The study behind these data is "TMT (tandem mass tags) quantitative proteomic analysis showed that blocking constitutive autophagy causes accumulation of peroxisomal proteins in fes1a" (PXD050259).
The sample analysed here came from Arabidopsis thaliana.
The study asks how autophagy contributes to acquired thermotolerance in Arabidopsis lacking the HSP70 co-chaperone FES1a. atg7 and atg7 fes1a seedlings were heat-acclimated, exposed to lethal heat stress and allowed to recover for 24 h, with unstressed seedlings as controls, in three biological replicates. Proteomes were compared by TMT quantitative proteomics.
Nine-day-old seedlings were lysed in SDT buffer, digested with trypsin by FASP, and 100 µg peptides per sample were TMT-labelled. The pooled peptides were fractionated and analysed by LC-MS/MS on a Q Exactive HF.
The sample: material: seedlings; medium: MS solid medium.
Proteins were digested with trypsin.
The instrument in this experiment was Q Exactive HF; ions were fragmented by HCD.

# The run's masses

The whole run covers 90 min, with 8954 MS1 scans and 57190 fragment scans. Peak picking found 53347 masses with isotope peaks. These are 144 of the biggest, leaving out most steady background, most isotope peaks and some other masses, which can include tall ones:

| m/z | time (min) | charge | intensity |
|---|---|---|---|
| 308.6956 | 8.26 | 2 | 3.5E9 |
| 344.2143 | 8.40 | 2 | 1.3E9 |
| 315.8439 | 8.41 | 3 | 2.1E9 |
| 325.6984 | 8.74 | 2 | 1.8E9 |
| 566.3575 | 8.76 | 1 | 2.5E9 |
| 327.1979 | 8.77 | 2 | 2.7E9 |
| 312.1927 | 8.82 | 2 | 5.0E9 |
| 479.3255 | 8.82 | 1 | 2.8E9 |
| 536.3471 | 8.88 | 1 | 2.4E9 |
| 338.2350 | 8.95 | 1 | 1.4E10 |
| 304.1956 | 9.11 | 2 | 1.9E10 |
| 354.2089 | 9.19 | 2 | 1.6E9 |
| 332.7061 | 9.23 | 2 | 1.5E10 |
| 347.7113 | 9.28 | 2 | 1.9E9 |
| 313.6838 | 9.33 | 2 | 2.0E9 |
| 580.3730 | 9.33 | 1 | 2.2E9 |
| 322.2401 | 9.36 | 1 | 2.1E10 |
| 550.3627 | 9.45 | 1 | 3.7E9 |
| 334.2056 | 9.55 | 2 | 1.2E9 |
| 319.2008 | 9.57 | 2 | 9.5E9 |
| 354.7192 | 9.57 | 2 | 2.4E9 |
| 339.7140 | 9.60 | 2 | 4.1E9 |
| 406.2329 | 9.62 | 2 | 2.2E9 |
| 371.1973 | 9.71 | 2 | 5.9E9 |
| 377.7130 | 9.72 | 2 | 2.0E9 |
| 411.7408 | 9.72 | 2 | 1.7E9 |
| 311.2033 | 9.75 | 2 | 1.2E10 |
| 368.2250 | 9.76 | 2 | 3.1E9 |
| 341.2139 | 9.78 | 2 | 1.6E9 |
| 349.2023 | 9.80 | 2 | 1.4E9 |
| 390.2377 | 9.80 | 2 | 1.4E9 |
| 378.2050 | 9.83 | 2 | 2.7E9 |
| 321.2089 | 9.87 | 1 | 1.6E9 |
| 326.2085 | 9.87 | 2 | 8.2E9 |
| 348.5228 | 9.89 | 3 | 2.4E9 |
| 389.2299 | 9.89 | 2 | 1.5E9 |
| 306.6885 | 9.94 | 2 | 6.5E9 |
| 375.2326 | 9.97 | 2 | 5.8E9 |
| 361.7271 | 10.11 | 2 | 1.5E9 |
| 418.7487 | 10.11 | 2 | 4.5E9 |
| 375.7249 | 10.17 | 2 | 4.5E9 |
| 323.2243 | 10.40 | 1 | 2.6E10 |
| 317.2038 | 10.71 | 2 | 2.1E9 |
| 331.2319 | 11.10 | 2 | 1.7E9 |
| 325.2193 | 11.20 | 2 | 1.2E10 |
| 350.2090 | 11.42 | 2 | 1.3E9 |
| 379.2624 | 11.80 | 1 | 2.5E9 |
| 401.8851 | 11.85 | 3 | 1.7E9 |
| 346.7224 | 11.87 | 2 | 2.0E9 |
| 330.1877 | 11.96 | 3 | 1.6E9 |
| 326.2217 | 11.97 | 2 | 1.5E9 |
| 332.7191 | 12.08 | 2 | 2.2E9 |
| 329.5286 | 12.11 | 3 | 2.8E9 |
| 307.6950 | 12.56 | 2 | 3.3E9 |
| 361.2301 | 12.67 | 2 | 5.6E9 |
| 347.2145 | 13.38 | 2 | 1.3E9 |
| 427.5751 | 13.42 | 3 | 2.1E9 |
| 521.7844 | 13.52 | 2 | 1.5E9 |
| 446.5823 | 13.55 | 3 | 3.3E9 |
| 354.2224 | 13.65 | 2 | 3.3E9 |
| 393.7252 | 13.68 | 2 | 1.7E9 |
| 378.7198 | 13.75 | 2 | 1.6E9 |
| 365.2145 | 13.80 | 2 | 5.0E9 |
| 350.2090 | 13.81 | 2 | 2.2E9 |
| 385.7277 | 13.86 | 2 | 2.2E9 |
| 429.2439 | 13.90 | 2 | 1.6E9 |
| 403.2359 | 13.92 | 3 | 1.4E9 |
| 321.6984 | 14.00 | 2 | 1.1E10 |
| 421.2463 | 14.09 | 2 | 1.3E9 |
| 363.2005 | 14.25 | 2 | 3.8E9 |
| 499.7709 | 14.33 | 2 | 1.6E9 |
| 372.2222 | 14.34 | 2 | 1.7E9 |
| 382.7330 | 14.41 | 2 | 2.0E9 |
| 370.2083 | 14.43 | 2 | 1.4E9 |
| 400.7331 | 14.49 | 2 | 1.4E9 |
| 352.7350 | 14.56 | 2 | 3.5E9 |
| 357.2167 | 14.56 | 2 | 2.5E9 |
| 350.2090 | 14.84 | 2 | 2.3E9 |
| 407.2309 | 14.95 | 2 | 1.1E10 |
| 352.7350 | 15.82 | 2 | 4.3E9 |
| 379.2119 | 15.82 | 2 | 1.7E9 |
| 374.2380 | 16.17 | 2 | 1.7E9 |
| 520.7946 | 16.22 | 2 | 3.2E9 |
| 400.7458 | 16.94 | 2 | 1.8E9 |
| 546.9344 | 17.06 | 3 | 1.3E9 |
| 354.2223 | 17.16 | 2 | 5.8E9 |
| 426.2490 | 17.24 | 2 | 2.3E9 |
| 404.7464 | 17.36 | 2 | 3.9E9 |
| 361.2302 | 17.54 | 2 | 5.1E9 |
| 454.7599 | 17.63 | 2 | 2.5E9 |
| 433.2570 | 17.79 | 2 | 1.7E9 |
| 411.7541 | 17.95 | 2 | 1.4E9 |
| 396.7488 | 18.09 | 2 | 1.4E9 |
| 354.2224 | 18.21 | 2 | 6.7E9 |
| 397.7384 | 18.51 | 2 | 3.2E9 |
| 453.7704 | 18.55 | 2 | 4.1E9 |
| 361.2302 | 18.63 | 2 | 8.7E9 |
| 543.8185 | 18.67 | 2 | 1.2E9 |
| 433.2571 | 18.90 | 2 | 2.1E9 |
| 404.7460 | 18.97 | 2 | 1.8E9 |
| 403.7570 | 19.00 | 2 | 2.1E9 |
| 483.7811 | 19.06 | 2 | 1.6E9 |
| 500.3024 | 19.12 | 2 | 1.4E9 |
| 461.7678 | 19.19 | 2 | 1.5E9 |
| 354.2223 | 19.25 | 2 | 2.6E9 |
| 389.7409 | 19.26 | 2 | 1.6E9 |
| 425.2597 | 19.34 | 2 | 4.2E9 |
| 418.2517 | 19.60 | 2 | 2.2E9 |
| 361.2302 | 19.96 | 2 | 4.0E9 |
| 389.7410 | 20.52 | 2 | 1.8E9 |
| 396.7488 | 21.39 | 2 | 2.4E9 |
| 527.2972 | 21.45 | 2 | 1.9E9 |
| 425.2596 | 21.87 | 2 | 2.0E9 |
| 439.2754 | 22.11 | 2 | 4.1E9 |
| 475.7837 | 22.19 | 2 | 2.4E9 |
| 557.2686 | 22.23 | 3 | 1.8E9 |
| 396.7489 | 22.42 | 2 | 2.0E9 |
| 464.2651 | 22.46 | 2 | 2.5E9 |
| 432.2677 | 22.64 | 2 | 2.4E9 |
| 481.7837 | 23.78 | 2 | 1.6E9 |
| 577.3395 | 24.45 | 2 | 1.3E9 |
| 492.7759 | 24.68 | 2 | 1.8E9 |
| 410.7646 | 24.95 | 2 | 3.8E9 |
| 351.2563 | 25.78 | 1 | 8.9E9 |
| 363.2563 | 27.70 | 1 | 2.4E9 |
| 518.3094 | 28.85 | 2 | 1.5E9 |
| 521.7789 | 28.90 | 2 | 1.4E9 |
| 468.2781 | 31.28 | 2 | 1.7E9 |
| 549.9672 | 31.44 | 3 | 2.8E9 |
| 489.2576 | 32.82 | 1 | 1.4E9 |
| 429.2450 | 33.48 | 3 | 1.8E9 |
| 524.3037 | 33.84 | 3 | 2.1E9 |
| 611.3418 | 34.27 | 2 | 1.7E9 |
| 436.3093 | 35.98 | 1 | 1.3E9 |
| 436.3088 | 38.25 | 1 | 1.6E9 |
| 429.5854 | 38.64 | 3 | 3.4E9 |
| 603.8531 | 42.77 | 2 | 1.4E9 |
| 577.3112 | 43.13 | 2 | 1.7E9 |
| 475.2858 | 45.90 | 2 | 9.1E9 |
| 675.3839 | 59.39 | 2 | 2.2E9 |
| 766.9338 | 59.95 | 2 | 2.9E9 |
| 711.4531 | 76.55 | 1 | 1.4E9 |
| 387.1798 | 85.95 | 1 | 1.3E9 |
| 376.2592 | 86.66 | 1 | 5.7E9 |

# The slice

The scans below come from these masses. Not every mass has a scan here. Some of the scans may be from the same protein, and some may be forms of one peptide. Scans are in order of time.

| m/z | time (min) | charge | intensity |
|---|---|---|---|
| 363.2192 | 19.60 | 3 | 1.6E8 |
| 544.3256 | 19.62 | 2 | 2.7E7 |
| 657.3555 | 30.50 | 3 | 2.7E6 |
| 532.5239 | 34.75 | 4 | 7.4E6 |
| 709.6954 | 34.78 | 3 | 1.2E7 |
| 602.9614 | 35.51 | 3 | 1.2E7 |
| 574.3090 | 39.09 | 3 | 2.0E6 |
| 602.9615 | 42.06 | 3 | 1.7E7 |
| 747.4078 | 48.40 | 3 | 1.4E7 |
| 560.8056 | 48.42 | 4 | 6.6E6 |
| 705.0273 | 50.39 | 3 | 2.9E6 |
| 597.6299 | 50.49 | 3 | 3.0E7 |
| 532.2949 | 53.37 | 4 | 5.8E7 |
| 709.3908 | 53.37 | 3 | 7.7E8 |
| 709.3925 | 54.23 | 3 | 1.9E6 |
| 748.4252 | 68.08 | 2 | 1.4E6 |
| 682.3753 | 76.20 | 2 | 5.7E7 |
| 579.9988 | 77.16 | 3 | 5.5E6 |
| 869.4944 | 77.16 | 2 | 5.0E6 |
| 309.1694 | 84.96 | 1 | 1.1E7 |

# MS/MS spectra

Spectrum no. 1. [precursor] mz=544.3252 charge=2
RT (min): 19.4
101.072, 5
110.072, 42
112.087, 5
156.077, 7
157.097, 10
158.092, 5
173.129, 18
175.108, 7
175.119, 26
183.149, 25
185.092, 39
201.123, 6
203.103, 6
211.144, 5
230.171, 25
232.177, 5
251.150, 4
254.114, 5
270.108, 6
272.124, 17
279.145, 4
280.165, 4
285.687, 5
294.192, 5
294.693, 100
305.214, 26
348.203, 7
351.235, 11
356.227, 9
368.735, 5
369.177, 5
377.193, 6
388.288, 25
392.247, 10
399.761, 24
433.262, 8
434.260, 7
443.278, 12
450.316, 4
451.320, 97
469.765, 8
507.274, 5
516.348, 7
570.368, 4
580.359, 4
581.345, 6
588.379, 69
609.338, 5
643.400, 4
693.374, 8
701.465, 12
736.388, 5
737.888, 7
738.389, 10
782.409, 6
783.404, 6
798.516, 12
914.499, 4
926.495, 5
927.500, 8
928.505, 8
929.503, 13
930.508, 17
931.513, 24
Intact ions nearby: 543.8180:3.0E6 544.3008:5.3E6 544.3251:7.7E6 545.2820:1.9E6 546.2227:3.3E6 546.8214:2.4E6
Proposed sequence: TTSPIHK[TMTpro]
Reliability: 0.99
Other contenders: nothing close
Peak annotations: 451.320 -> y(1)+, 588.379 -> y(2)+, 110.072 -> Imm-H, 185.092 -> b(2)-H2O+, 305.214 -> intact tag, 399.761 -> y(4)++, 272.124 -> b(3)-H2O+, 798.516 -> y(4)+, 701.465 -> y(3)+, 443.278 -> y(5)++, 175.108 -> a(2)+, 348.203 -> internal PIH, 203.103 -> b(2)+, 369.177 -> b(4)-H2O+, 570.368 -> y(2)-H2O+

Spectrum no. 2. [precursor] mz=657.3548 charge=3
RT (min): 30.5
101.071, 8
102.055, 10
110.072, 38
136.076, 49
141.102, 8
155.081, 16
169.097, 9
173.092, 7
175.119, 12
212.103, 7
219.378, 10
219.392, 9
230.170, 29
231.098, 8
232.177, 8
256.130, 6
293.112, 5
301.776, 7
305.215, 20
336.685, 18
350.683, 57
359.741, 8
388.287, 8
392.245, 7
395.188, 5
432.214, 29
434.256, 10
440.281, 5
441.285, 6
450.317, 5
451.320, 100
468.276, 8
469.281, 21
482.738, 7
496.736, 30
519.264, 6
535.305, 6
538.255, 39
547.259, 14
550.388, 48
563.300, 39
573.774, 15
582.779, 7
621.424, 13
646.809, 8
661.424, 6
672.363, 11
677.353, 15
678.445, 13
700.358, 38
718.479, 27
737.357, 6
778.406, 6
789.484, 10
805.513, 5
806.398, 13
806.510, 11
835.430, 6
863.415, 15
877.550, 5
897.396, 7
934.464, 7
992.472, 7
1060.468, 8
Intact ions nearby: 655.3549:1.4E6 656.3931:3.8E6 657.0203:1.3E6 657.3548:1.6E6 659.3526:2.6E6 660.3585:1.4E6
Proposed sequence: [TMTpro]-EEHYETAQQVK[TMTpro]
Reliability: 0.99
Other contenders: nothing close
Peak annotations: 451.320 -> y(1)+, 350.683 -> b(3)++, 136.076 -> Imm-Y, 550.388 -> y(2)+, 563.300 -> b(2)+, 538.255 -> b(6)-H2O++, 700.358 -> b(3)+, 110.072 -> Imm-H, 496.736 -> b(5)++, 432.214 -> b(4)++, 305.215 -> intact tag, 155.081 -> internal TA-H2O, 863.415 -> b(4)+, 573.774 -> b(7)-H2O++, 547.259 -> b(6)++, 678.445 -> y(3)+, 806.510 -> y(4)+, 672.363 -> a(3)+, 789.484 -> y(4)-NH3+, 102.055 -> Imm-E, 434.256 -> b(1)+, 101.071 -> Imm-Q, 231.098 -> internal ET, 646.809 -> b(8)++, 582.779 -> b(7)++, 992.472 -> b(5)+, 173.092 -> internal TA, 535.305 -> a(2)+, 661.424 -> y(3)-NH3+, 835.430 -> a(4)+, 877.550 -> y(5)+, 293.112 -> internal YE

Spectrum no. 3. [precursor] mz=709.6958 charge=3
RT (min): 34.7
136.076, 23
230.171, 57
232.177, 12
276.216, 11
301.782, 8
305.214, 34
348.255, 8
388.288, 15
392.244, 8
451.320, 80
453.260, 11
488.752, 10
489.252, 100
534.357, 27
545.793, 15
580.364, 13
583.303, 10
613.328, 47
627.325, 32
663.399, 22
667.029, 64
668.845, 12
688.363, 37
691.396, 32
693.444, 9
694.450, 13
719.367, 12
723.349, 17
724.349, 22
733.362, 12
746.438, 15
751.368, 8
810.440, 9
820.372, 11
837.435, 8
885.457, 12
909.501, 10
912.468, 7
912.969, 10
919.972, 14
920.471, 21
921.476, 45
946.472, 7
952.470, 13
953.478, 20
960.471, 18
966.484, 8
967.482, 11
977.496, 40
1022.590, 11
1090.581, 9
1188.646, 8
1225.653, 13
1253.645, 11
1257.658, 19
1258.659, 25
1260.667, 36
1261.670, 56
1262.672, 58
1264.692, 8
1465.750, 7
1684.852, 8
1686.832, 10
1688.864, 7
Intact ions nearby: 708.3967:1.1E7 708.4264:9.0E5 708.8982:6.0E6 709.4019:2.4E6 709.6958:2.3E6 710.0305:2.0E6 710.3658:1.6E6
Proposed sequence: [TMTpro]-TREGNDLYM[Oxidation]EM[Oxidation]K[TMTpro]
Reliability: 0.90
Other contenders: nothing close
Peak annotations: 489.252 -> b(6)++, 451.320 -> y(1)+, 977.496 -> b(6)+, 688.363 -> precursor-CH4SO+++, 305.214 -> intact tag, 627.325 -> b(8)++, 534.357 -> y(2)-CH4SO+, 136.076 -> Imm-Y, 663.399 -> y(3)-CH4SO+, 960.471 -> b(6)-NH3+, 545.793 -> b(7)++, 1225.653 -> a(8)+, 1253.645 -> b(8)+, 1090.581 -> b(7)+, 810.440 -> y(4)-CH4SO+

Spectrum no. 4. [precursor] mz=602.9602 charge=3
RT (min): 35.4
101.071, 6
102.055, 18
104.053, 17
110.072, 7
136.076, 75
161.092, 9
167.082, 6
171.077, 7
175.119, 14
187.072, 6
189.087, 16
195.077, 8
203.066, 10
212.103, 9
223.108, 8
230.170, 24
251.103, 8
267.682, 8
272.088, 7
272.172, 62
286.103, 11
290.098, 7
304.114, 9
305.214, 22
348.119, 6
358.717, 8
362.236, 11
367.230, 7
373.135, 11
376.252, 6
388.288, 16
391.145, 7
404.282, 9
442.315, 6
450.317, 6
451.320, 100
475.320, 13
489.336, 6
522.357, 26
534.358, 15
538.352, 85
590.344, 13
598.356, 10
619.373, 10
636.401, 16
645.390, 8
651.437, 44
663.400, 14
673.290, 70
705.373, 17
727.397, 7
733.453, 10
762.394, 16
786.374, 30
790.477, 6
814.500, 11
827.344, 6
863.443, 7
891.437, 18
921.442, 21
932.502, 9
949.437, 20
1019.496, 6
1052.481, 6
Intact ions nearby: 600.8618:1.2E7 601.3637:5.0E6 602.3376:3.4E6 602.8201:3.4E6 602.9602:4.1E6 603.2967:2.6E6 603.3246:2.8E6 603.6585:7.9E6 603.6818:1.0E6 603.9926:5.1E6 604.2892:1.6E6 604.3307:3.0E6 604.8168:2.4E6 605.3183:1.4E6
Proposed sequence: TREGNDLYMEM[Oxidation]K[TMTpro]
Reliability: 0.99
Other contenders: nothing close
Peak annotations: 451.320 -> y(1)+, 136.076 -> Imm-Y, 673.290 -> b(6)+, 786.374 -> b(7)+, 305.214 -> intact tag, 921.442 -> a(8)+, 949.437 -> b(8)+, 102.055 -> Imm-E, 104.053 -> Imm-M, 534.358 -> y(2)-CH4SO+, 663.400 -> y(3)-CH4SO+, 598.356 -> y(2)+, 727.397 -> y(3)+

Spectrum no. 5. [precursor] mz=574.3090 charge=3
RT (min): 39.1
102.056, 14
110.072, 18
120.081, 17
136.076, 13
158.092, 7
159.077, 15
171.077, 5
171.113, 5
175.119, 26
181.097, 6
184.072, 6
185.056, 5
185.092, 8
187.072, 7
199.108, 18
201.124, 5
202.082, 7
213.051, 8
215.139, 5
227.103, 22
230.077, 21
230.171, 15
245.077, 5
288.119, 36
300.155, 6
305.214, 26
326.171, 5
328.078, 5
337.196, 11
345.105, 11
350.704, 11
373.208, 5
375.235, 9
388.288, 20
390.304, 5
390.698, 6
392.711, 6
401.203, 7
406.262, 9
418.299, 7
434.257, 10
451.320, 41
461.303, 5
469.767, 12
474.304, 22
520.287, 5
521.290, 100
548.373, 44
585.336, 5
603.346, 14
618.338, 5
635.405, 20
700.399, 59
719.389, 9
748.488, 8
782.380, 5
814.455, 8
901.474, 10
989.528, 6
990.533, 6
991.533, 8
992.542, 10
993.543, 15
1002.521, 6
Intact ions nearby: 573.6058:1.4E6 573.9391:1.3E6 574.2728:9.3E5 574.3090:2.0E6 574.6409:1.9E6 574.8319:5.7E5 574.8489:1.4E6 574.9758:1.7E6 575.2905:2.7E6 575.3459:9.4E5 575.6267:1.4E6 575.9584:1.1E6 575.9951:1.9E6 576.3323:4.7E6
Proposed sequence: [TMTpro]-TN[Deamidated]PTTSNPEVSIR
Reliability: 0.99
Other contenders: nothing close
Peak annotations: 521.290 -> b(2)+, 700.399 -> y(6)+, 305.214 -> intact tag, 175.119 -> y(1)+, 474.304 -> y(4)+, 102.056 -> Imm-E, 603.346 -> y(5)+, 350.704 -> y(6)++, 901.474 -> y(8)+, 406.262 -> b(1)+, 375.235 -> y(3)+, 719.389 -> b(4)+, 158.092 -> y(1)-NH3+, 1002.521 -> y(9)+, 300.155 -> internal PTT, 618.338 -> b(3)+, 326.171 -> internal PEV, 585.336 -> y(5)-H2O+

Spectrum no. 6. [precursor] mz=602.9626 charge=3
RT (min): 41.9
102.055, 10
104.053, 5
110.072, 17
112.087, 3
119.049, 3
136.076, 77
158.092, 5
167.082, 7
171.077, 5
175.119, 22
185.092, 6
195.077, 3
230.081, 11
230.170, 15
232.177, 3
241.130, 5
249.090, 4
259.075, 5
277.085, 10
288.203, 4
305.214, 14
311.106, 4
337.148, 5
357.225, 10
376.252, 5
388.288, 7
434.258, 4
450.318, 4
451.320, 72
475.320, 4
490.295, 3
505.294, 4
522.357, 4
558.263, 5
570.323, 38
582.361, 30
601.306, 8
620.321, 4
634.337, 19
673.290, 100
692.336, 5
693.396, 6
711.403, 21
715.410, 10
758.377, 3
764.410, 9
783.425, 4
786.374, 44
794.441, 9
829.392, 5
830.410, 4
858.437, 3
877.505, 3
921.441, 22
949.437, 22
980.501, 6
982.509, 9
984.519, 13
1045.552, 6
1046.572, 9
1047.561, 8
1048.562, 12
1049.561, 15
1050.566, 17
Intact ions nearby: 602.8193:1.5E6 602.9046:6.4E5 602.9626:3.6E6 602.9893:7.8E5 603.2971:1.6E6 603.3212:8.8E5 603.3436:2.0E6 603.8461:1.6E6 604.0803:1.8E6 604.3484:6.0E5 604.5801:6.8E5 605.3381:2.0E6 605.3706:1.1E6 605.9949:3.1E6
Same precursor as scan 4, but 7 min later. A modification may sit on another residue here, which would move the fragments between the two sites. The peaks in common include scan 4's b(6)+, b(7)+, b(8)+ and y(1)+.
Proposed sequence: TREGNDLYM[Oxidation]EMK[TMTpro]
Reliability: 0.99
Other contenders: nothing close
Peak annotations: 673.290 -> b(6)+, 136.076 -> Imm-Y, 451.320 -> y(1)+, 786.374 -> b(7)+, 582.361 -> y(2)+, 921.441 -> a(8)+, 949.437 -> b(8)+, 711.403 -> y(3)+, 305.214 -> intact tag, 102.055 -> Imm-E, 277.085 -> internal M[Oxidation]E, 794.441 -> y(4)-CH4SO+, 693.396 -> y(3)-H2O+, 104.053 -> Imm-M, 259.075 -> internal M[Oxidation]E-H2O, 241.130 -> b(2)-NH3+, 337.148 -> b(6)++, 558.263 -> b(5)+, 249.090 -> internal M[Oxidation]E-CO, 311.106 -> internal YM[Oxidation], 758.377 -> a(7)+, 858.437 -> y(4)+, 112.087 -> Imm-R-NH3

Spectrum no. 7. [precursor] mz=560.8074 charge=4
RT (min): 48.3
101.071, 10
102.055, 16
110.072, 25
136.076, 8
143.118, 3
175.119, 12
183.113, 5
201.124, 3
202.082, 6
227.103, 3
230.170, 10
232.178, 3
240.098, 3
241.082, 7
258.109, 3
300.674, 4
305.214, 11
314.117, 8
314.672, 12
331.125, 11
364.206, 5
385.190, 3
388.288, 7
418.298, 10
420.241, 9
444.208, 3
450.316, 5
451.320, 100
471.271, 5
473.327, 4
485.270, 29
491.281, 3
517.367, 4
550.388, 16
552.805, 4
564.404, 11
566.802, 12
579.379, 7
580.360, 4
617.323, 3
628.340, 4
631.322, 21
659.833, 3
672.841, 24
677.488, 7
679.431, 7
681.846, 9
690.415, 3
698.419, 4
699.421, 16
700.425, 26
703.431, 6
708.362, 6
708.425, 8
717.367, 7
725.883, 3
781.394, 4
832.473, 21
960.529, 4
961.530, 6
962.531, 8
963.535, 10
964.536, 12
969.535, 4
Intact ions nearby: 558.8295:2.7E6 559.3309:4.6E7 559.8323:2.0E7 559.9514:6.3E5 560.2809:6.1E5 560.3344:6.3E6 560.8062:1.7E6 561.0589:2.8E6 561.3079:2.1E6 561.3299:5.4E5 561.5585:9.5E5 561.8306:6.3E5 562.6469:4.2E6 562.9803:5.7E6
Proposed sequence: [TMTpro]-IVGEEHYETAQQ[Deamidated]VK[TMTpro]
Reliability: 0.90
Other contenders: nothing close
Peak annotations: 451.320 -> y(1)+, 485.270 -> b(6)++, 110.072 -> Imm-H, 672.841 -> b(9)-H2O++, 631.322 -> b(8)++, 832.473 -> b(5)+, 550.388 -> y(2)+, 102.055 -> Imm-E, 566.802 -> b(7)++, 305.214 -> intact tag, 101.071 -> Imm-Q, 418.298 -> b(1)+, 681.846 -> b(9)++, 136.076 -> Imm-Y, 679.431 -> y(3)+, 717.367 -> b(10)++, 703.431 -> b(4)+, 708.362 -> b(10)-H2O++, 969.535 -> b(6)+, 517.367 -> b(2)+, 781.394 -> b(11)++, 258.109 -> internal QQ[Deamidated]

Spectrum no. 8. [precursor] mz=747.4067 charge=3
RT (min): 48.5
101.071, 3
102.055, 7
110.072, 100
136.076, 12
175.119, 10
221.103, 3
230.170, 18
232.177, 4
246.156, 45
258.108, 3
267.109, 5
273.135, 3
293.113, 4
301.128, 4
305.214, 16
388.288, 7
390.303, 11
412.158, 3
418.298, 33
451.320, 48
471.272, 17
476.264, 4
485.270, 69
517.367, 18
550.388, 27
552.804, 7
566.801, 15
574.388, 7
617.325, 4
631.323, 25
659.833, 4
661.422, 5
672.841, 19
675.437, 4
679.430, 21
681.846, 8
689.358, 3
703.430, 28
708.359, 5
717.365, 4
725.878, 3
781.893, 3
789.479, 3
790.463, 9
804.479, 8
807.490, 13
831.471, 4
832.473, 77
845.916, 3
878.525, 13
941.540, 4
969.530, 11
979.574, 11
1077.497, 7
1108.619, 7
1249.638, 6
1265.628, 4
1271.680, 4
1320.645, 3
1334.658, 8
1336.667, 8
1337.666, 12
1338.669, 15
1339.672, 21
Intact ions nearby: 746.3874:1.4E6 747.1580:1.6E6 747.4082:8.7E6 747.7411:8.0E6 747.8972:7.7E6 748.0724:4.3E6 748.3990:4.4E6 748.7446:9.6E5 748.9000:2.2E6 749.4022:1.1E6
Same neutral mass as scan 7, at another charge and at about the same time. Recurring here: that scan's b(6)++, b(7)++, b(8)++, b(9)++, b(10)++, y(1)+, y(2)+ and y(3)+.
Proposed sequence: [TMTpro]-IVGEEHYETAQQ[Deamidated]VK[TMTpro]
Reliability: 0.98
Other contenders: nothing close
Peak annotations: 110.072 -> Imm-H, 832.473 -> b(5)+, 485.270 -> b(6)++, 451.320 -> y(1)+, 418.298 -> b(1)+, 703.430 -> b(4)+, 550.388 -> y(2)+, 631.323 -> b(8)++, 679.430 -> y(3)+, 672.841 -> b(9)-H2O++, 517.367 -> b(2)+, 305.214 -> intact tag, 566.801 -> b(7)++, 807.490 -> y(4)+, 878.525 -> y(5)+, 136.076 -> Imm-Y, 979.574 -> y(6)+, 390.303 -> a(1)+, 969.530 -> b(6)+, 790.463 -> y(4)-NH3+, 681.846 -> b(9)++, 804.479 -> a(5)+, 1108.619 -> y(7)+, 102.055 -> Imm-E, 574.388 -> b(3)+, 708.359 -> b(10)-H2O++, 267.109 -> internal EH, 661.422 -> y(3)-H2O+, 301.128 -> internal HY, 476.264 -> b(6)-H2O++, 675.437 -> a(4)+, 941.540 -> a(6)+, 293.113 -> internal YE, 717.365 -> b(10)++, 1271.680 -> y(8)+, 789.479 -> y(4)-H2O+, 273.135 -> internal HY-CO, 845.916 -> b(12)++, 258.108 -> internal QQ[Deamidated], 101.071 -> Imm-Q

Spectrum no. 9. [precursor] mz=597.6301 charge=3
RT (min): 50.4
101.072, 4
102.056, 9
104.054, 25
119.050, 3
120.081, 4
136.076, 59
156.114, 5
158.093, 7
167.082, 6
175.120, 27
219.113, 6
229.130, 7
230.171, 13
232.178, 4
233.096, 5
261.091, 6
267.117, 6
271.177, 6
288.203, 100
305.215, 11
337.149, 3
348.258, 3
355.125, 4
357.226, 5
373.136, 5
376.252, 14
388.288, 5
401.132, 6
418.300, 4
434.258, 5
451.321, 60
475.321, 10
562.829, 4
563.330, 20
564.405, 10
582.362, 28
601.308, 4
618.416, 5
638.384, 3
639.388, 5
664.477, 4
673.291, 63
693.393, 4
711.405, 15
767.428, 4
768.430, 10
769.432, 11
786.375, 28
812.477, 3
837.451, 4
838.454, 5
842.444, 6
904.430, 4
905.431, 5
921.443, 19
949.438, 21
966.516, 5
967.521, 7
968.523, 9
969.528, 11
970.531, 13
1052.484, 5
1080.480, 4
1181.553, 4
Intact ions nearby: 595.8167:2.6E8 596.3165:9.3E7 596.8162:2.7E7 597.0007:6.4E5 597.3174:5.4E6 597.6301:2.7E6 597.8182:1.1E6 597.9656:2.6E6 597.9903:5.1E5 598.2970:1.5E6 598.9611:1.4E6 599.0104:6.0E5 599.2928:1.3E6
Relative to scan 4, this peptide measures about 15.99 Da lighter. Recurring here: scan 4's b(6)+, b(7)+, b(8)+ and y(1)+. Shifted by that mass: that scan's y(2)+ to 582.362, y(3)+ to 711.405.
Proposed sequence: TREGNDLYMEMK[TMTpro]
Reliability: 0.99
Other contenders: nothing close
Peak annotations: 673.291 -> b(6)+, 451.321 -> y(1)+, 136.076 -> Imm-Y, 786.375 -> b(7)+, 582.362 -> y(2)+, 104.054 -> Imm-M, 949.438 -> b(8)+, 921.443 -> a(8)+, 711.405 -> y(3)+, 305.215 -> intact tag, 102.056 -> Imm-E, 261.091 -> internal ME, 842.444 -> y(4)+, 233.096 -> internal ME-CO, 1052.484 -> a(9)+, 693.393 -> y(3)-H2O+, 1080.480 -> b(9)+, 337.149 -> b(6)++

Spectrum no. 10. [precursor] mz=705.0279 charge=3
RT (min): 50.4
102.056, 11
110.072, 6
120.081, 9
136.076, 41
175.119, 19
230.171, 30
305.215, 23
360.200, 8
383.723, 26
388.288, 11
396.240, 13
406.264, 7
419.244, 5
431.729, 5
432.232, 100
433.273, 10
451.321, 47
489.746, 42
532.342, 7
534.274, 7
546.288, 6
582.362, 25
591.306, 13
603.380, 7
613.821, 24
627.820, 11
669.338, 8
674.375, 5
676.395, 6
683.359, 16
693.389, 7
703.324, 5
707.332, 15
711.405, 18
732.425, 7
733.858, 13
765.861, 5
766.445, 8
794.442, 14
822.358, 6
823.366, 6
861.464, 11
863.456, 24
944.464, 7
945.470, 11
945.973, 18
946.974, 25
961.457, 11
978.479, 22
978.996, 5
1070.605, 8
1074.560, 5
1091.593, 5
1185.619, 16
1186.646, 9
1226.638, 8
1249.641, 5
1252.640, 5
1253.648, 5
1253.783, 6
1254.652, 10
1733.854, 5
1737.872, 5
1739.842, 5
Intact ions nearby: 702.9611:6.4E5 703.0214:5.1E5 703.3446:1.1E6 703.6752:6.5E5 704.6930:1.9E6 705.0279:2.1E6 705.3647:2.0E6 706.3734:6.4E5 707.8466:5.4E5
Proposed sequence: [TMTpro]-TREGN[Deamidated]DLYM[Oxidation]EMK[TMTpro] with an M+1 precursor
Reliability: 0.60
Other contenders: nothing close
Peak annotations: 432.232 -> b(5)++, 451.321 -> y(1)+, 489.746 -> b(6)++, 136.076 -> Imm-Y, 582.362 -> y(2)+, 863.456 -> b(5)+, 305.215 -> intact tag, 978.479 -> b(6)+, 711.405 -> y(3)+, 683.359 -> precursor-CH4SO+++, 1185.619 -> y(7)-CH4SO+, 794.442 -> y(4)-CH4SO+, 961.457 -> b(6)-NH3+, 627.820 -> b(8)++, 102.056 -> Imm-E, 693.389 -> y(3)-H2O+, 406.264 -> b(1)+, 546.288 -> b(7)++, 674.375 -> b(3)-NH3+, 765.861 -> b(10)++

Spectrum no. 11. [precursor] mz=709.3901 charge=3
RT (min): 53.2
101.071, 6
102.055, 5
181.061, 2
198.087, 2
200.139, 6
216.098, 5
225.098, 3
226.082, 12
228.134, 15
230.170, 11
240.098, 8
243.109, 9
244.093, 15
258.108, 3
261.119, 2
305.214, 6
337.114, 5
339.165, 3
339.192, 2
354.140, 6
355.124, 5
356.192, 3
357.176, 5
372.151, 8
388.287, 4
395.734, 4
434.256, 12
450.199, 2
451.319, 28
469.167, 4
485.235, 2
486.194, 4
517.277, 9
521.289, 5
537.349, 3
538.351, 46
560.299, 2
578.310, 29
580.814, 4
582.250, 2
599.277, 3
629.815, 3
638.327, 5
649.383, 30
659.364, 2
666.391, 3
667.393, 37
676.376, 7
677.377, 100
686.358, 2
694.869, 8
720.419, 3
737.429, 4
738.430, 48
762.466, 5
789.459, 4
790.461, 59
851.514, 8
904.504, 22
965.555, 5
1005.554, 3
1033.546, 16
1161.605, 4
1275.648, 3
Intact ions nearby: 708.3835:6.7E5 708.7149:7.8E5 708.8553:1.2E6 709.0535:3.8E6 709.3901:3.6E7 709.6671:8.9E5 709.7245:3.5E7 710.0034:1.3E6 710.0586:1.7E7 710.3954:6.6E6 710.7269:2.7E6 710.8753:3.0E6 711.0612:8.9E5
Proposed sequence: [TMTpro]-ESGVINEQNLAESK[TMTpro]
Reliability: 0.60
Other contenders: [TMTpro]-ESGVINEQNIAESK[TMTpro] (0.35)
Peak annotations (top candidate): 677.377 -> b(4)+, 790.461 -> b(5)+, 738.430 -> y(4)+, 538.351 -> y(2)+, 667.393 -> y(3)+, 649.383 -> y(3)-H2O+, 578.310 -> b(3)+, 451.319 -> y(1)+, 904.504 -> b(6)+, 1033.546 -> b(7)+, 228.134 -> internal IN, 244.093 -> internal NE, 226.082 -> internal NE-H2O, 434.256 -> b(1)+, 243.109 -> internal QN, 240.098 -> internal EQ-H2O, 851.514 -> y(5)+, 372.151 -> internal NEQ, 305.214 -> intact tag, 200.139 -> internal IN-CO, 354.140 -> internal NEQ-H2O, 101.071 -> Imm-Q, 357.176 -> internal INE, 965.555 -> y(6)+, 521.289 -> b(2)+, 762.466 -> a(5)+, 216.098 -> internal NE-CO, 102.055 -> Imm-E, 1161.605 -> b(8)+, 486.194 -> internal NEQN, 720.419 -> y(4)-H2O+, 339.165 -> internal INE-H2O, 356.192 -> internal QNL, 258.108 -> internal EQ, 1005.554 -> a(7)+, 1275.648 -> b(9)+, 659.364 -> b(4)-H2O+, 485.235 -> internal INEQ, 560.299 -> b(3)-H2O+

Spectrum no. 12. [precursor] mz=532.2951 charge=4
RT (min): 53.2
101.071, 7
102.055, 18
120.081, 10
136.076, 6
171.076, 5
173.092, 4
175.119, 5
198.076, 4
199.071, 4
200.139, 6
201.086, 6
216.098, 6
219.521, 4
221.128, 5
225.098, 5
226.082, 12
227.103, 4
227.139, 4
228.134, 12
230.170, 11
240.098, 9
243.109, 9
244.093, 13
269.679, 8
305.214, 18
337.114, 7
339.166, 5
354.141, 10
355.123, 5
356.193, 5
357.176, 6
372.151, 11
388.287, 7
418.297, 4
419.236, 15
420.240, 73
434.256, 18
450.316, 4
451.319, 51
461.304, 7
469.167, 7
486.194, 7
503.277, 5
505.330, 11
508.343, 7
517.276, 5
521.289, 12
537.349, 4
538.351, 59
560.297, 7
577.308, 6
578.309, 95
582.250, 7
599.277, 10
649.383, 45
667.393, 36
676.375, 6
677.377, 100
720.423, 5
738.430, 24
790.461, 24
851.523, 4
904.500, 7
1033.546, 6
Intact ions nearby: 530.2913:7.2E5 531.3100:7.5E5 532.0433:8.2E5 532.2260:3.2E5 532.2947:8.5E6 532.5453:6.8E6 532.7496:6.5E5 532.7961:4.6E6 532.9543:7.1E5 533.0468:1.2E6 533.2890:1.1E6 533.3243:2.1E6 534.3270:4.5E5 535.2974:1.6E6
Proposed sequence: [TMTpro]-ESGVINEQNLAESK[TMTpro]
Reliability: 0.60
Other contenders: [TMTpro]-ESGVINEQNIAESK[TMTpro] (0.35)
Peak annotations (top candidate): 677.377 -> b(4)+, 578.309 -> b(3)+, 538.351 -> y(2)+, 451.319 -> y(1)+, 649.383 -> y(3)-H2O+, 667.393 -> y(3)+, 790.461 -> b(5)+, 738.430 -> y(4)+, 434.256 -> b(1)+, 102.055 -> Imm-E, 305.214 -> intact tag, 244.093 -> internal NE, 228.134 -> internal IN, 521.289 -> b(2)+, 226.082 -> internal NE-H2O, 372.151 -> internal NEQ, 354.141 -> internal NEQ-H2O, 243.109 -> internal QN, 269.679 -> y(2)++, 101.071 -> Imm-Q, 904.500 -> b(6)+, 560.297 -> b(3)-H2O+, 486.194 -> internal NEQN, 1033.546 -> b(7)+, 357.176 -> internal INE, 216.098 -> internal NE-CO, 201.086 -> internal AE, 200.139 -> internal IN-CO, 356.193 -> internal QNL, 503.277 -> b(2)-H2O+, 339.166 -> internal INE-H2O, 720.423 -> y(4)-H2O+, 173.092 -> internal AE-CO

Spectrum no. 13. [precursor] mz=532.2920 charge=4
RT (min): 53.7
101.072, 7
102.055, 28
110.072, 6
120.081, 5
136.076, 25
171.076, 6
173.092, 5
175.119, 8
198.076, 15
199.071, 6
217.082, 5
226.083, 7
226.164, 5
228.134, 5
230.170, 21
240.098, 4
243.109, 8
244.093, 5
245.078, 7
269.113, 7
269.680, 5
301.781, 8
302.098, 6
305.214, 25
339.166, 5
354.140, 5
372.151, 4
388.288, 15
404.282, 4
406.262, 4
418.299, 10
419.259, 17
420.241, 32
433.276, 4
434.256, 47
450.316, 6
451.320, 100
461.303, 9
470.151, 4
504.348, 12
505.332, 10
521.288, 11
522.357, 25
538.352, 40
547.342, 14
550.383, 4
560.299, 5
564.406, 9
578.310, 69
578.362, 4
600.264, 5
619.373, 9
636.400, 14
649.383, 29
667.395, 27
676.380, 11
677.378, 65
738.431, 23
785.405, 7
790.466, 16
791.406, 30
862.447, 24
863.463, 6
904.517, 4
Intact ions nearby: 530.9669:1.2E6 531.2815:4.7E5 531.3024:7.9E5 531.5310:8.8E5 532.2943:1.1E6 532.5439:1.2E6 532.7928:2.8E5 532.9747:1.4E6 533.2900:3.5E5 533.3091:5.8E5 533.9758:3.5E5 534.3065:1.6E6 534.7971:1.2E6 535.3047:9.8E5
Proposed sequence: [TMTpro]-ESGVINEQNLAESK[TMTpro]
Reliability: 0.55
Other contenders: [TMTpro]-ESGVINEQNIAESK[TMTpro] (0.35)
Peak annotations (top candidate): 451.320 -> y(1)+, 578.310 -> b(3)+, 677.378 -> b(4)+, 434.256 -> b(1)+, 538.352 -> y(2)+, 649.383 -> y(3)-H2O+, 102.055 -> Imm-E, 667.395 -> y(3)+, 305.214 -> intact tag, 738.431 -> y(4)+, 790.466 -> b(5)+, 521.288 -> b(2)+, 243.109 -> internal QN, 226.083 -> internal NE-H2O, 101.072 -> Imm-Q, 199.071 -> internal ES-H2O, 269.680 -> y(2)++, 560.299 -> b(3)-H2O+, 217.082 -> internal ES, 244.093 -> internal NE, 226.164 -> y(1)++, 354.140 -> internal NEQ-H2O, 228.134 -> internal IN, 372.151 -> internal NEQ, 406.262 -> a(1)+

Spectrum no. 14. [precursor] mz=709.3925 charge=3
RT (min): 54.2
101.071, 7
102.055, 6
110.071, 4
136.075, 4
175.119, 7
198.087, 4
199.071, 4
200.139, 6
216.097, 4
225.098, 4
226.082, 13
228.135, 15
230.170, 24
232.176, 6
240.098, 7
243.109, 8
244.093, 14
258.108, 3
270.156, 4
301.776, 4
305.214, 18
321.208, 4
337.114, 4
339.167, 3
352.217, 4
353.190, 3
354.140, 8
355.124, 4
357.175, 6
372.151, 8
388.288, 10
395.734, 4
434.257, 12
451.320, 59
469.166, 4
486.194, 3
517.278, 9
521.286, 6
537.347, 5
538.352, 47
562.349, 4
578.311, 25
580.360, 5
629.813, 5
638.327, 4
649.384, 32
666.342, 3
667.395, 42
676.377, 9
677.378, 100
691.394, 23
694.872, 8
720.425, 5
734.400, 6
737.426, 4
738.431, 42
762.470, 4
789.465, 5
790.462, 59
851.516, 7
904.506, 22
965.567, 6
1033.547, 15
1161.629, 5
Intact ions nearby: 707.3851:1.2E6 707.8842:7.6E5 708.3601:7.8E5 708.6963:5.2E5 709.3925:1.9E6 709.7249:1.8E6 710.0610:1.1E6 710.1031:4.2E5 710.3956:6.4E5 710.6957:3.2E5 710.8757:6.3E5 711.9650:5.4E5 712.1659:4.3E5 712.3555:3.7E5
Proposed sequence: [TMTpro]-ESGVINEQNLAESK[TMTpro]
Reliability: 0.60
Other contenders: [TMTpro]-ESGVINEQNIAESK[TMTpro] (0.35)
Peak annotations (top candidate): 677.378 -> b(4)+, 451.320 -> y(1)+, 790.462 -> b(5)+, 538.352 -> y(2)+, 667.395 -> y(3)+, 738.431 -> y(4)+, 649.384 -> y(3)-H2O+, 578.311 -> b(3)+, 904.506 -> b(6)+, 305.214 -> intact tag, 228.135 -> internal IN, 1033.547 -> b(7)+, 244.093 -> internal NE, 226.082 -> internal NE-H2O, 434.257 -> b(1)+, 372.151 -> internal NEQ, 243.109 -> internal QN, 354.140 -> internal NEQ-H2O, 851.516 -> y(5)+, 101.071 -> Imm-Q, 240.098 -> internal EQ-H2O, 357.175 -> internal INE, 965.567 -> y(6)+, 102.055 -> Imm-E, 521.286 -> b(2)+, 200.139 -> internal IN-CO, 720.425 -> y(4)-H2O+, 216.097 -> internal NE-CO, 762.470 -> a(5)+, 339.167 -> internal INE-H2O, 486.194 -> internal NEQN, 258.108 -> internal EQ

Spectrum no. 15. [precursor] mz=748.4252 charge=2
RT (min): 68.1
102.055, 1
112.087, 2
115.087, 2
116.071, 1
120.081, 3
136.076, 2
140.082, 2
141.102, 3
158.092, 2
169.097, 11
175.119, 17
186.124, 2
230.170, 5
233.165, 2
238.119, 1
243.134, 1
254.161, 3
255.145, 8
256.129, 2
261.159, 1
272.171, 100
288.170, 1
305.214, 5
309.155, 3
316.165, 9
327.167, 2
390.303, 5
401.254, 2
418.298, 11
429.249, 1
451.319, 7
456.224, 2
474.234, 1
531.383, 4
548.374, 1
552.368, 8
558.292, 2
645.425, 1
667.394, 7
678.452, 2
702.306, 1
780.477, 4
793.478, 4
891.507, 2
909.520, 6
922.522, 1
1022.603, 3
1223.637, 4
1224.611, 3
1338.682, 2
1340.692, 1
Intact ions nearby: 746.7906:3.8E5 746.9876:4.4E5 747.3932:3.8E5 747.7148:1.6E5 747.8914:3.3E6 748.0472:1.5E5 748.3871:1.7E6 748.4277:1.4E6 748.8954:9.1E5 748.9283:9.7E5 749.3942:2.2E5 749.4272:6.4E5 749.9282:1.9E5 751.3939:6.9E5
Proposed sequence: SAPAFIELDTK[TMTpro]
Reliability: 0.90
Other contenders: nothing close
Peak annotations: 552.368 -> y(2)+, 667.394 -> y(3)+, 451.319 -> y(1)+, 909.520 -> y(5)+, 305.214 -> intact tag, 780.477 -> y(4)+, 120.081 -> Imm-F, 309.155 -> b(4)-H2O+, 1022.603 -> y(6)+, 327.167 -> b(4)+, 456.224 -> b(5)-H2O+, 256.129 -> b(3)+, 891.507 -> y(5)-H2O+, 474.234 -> b(5)+, 238.119 -> b(3)-H2O+, 102.055 -> Imm-E

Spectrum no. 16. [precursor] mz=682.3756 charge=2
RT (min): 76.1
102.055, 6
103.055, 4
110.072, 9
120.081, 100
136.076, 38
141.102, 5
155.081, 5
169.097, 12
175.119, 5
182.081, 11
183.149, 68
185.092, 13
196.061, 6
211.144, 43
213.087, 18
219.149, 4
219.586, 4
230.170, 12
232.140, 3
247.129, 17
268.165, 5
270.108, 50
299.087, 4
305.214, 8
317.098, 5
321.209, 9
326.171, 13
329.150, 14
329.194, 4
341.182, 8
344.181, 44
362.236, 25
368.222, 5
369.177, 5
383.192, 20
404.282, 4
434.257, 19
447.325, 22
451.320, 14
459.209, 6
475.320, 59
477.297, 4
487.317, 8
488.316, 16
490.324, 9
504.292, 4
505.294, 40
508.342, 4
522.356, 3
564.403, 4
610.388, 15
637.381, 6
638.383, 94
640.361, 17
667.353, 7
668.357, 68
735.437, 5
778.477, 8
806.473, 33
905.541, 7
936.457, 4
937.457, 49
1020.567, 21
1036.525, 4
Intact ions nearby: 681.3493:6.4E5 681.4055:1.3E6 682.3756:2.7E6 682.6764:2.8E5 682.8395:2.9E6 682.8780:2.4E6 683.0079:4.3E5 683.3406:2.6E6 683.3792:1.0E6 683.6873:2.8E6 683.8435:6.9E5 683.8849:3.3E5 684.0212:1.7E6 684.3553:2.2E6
Proposed sequence: [TMTpro]-GIYPAVDPLD
Reliability: 0.99
Other contenders: nothing close
Peak annotations: 638.383 -> b(3)+, 475.320 -> b(2)+, 344.181 -> y(3)+, 136.076 -> Imm-Y, 806.473 -> b(5)+, 362.236 -> b(1)+, 447.325 -> a(2)+, 1020.567 -> b(7)+, 383.192 -> internal PAVD, 247.129 -> y(2)+, 610.388 -> a(3)+, 326.171 -> y(3)-H2O+, 305.214 -> intact tag, 778.477 -> a(5)+, 905.541 -> b(6)+, 459.209 -> y(4)+, 735.437 -> b(4)+, 268.165 -> internal PAV

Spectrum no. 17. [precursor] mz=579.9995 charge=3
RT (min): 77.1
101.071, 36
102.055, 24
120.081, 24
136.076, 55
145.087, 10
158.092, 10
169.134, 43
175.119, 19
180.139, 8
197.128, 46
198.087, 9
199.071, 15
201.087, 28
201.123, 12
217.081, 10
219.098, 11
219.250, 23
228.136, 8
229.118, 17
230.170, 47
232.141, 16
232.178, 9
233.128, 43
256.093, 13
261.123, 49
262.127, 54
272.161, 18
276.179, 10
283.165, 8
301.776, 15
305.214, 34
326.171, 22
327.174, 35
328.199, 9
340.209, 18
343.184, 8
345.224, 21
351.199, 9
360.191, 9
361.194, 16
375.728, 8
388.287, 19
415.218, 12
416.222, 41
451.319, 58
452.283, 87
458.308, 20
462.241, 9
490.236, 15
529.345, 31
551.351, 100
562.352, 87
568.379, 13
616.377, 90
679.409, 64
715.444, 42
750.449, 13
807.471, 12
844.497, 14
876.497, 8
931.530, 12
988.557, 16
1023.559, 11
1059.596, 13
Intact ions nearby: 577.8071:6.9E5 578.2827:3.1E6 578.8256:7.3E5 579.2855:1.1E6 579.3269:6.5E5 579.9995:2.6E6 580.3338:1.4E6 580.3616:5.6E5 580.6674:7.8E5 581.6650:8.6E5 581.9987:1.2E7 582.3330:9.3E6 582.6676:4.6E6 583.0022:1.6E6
Proposed sequence: [TMTpro]-FVQAGSEVSALLGR
Reliability: 0.99
Other contenders: nothing close
Peak annotations: 551.351 -> b(2)+, 616.377 -> y(6)+, 452.283 -> b(1)+, 679.409 -> b(3)+, 715.444 -> y(7)+, 101.071 -> Imm-Q, 305.214 -> intact tag, 529.345 -> y(5)+, 102.055 -> Imm-E, 120.081 -> Imm-F, 345.224 -> y(3)+, 458.308 -> y(4)+, 175.119 -> y(1)+, 272.161 -> internal SAL, 988.557 -> y(10)+, 232.141 -> y(2)+, 844.497 -> y(8)+, 750.449 -> b(4)+, 1059.596 -> y(11)+, 807.471 -> b(5)+, 931.530 -> y(9)+, 1023.559 -> b(7)+, 158.092 -> y(1)-NH3+, 328.199 -> y(3)-NH3+, 876.497 -> b(6)-H2O+

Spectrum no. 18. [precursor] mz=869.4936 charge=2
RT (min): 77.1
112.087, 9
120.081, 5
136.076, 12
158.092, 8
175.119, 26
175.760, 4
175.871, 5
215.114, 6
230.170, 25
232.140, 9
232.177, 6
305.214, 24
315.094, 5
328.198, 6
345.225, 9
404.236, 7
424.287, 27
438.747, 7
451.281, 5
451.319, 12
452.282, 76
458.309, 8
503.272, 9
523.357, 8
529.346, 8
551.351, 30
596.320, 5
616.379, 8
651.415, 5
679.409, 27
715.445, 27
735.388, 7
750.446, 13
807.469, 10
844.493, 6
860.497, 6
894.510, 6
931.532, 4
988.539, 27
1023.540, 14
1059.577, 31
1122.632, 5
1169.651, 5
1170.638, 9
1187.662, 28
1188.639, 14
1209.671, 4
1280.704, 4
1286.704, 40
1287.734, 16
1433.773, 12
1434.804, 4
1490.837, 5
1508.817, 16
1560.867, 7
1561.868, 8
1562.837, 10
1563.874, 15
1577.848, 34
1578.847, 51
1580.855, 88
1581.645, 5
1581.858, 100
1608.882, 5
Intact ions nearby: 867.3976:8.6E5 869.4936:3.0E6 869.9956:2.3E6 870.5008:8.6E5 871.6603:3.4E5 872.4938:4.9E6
Same neutral mass as scan 17, at another charge and at about the same time. Shared peaks include scan 17's y(4)+, y(5)+, y(6)+, y(7)+, y(8)+, y(9)+, y(10)+ and y(11)+.
Proposed sequence: [TMTpro]-FVQAGSEVSALLGR
Reliability: 0.99
Other contenders: nothing close
Peak annotations: 452.282 -> b(1)+, 1286.704 -> y(13)+, 1059.577 -> y(11)+, 551.351 -> b(2)+, 988.539 -> y(10)+, 424.287 -> a(1)+, 715.445 -> y(7)+, 679.409 -> b(3)+, 175.119 -> y(1)+, 305.214 -> intact tag, 1563.874 -> b(13)+, 1023.540 -> b(7)+, 750.446 -> b(4)+, 807.469 -> b(5)+, 232.140 -> y(2)+, 112.087 -> Imm-R-NH3, 345.225 -> y(3)+, 616.379 -> y(6)+, 523.357 -> a(2)+, 158.092 -> y(1)-NH3+, 458.309 -> y(4)+, 529.346 -> y(5)+, 894.510 -> b(6)+, 844.493 -> y(8)+, 328.198 -> y(3)-NH3+, 860.497 -> precursor-H2O++, 215.114 -> y(2)-NH3+, 651.415 -> a(3)+, 120.081 -> Imm-F, 931.532 -> y(9)+

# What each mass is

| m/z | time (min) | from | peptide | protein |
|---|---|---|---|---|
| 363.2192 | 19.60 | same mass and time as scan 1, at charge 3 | TTSPIHK[TMTpro] | atpB |
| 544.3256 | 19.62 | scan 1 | TTSPIHK[TMTpro] | atpB |
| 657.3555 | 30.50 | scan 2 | [TMTpro]-EEHYETAQQVK[TMTpro] | atpB |
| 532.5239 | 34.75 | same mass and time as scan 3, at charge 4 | [TMTpro]-TREGNDLYM[Oxidation]EM[Oxidation]K[TMTpro] | atpB |
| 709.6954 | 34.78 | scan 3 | [TMTpro]-TREGNDLYM[Oxidation]EM[Oxidation]K[TMTpro] | atpB |
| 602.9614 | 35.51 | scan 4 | TREGNDLYMEM[Oxidation]K[TMTpro] | atpB |
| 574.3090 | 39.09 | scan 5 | [TMTpro]-TN[Deamidated]PTTSNPEVSIR | atpB |
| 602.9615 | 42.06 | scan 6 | TREGNDLYM[Oxidation]EMK[TMTpro] | atpB |
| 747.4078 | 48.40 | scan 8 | [TMTpro]-IVGEEHYETAQQ[Deamidated]VK[TMTpro] | atpB |
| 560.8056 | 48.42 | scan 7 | [TMTpro]-IVGEEHYETAQQ[Deamidated]VK[TMTpro] | atpB |
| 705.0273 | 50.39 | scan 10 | [TMTpro]-TREGN[Deamidated]DLYM[Oxidation]EMK[TMTpro] with an M+1 precursor (uncertain) | atpB, if the peptide is right |
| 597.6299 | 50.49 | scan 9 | TREGNDLYMEMK[TMTpro] | atpB |
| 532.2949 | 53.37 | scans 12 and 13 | [TMTpro]-ESGVINEQNLAESK[TMTpro] (I or L uncertain) | atpB |
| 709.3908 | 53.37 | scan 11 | [TMTpro]-ESGVINEQNLAESK[TMTpro] (I or L uncertain) | atpB |
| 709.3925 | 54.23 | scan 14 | [TMTpro]-ESGVINEQNLAESK[TMTpro] (I or L uncertain) | atpB |
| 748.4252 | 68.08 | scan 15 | SAPAFIELDTK[TMTpro] | atpB |
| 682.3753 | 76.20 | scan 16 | [TMTpro]-GIYPAVDPLD | atpB (or a close relative) |
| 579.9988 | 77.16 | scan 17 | [TMTpro]-FVQAGSEVSALLGR | atpB |
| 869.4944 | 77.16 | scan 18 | [TMTpro]-FVQAGSEVSALLGR | atpB |
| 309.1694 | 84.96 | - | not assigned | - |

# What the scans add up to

- Scans 1, 2, 3, 4, 5, 6, 7, 8, 9, 11, 12, 13, 14, 15, 16, 17 and 18: 9 peptides of ATP synthase subunit beta, chloroplastic (atpB, P19366). These scans cover residues 3-15, 128-145, 206-231, 278-291, 360-369 and 379-392 of its 498 residues. 1 of the peptides could also come from a close relative. Scan 10 may belong here too.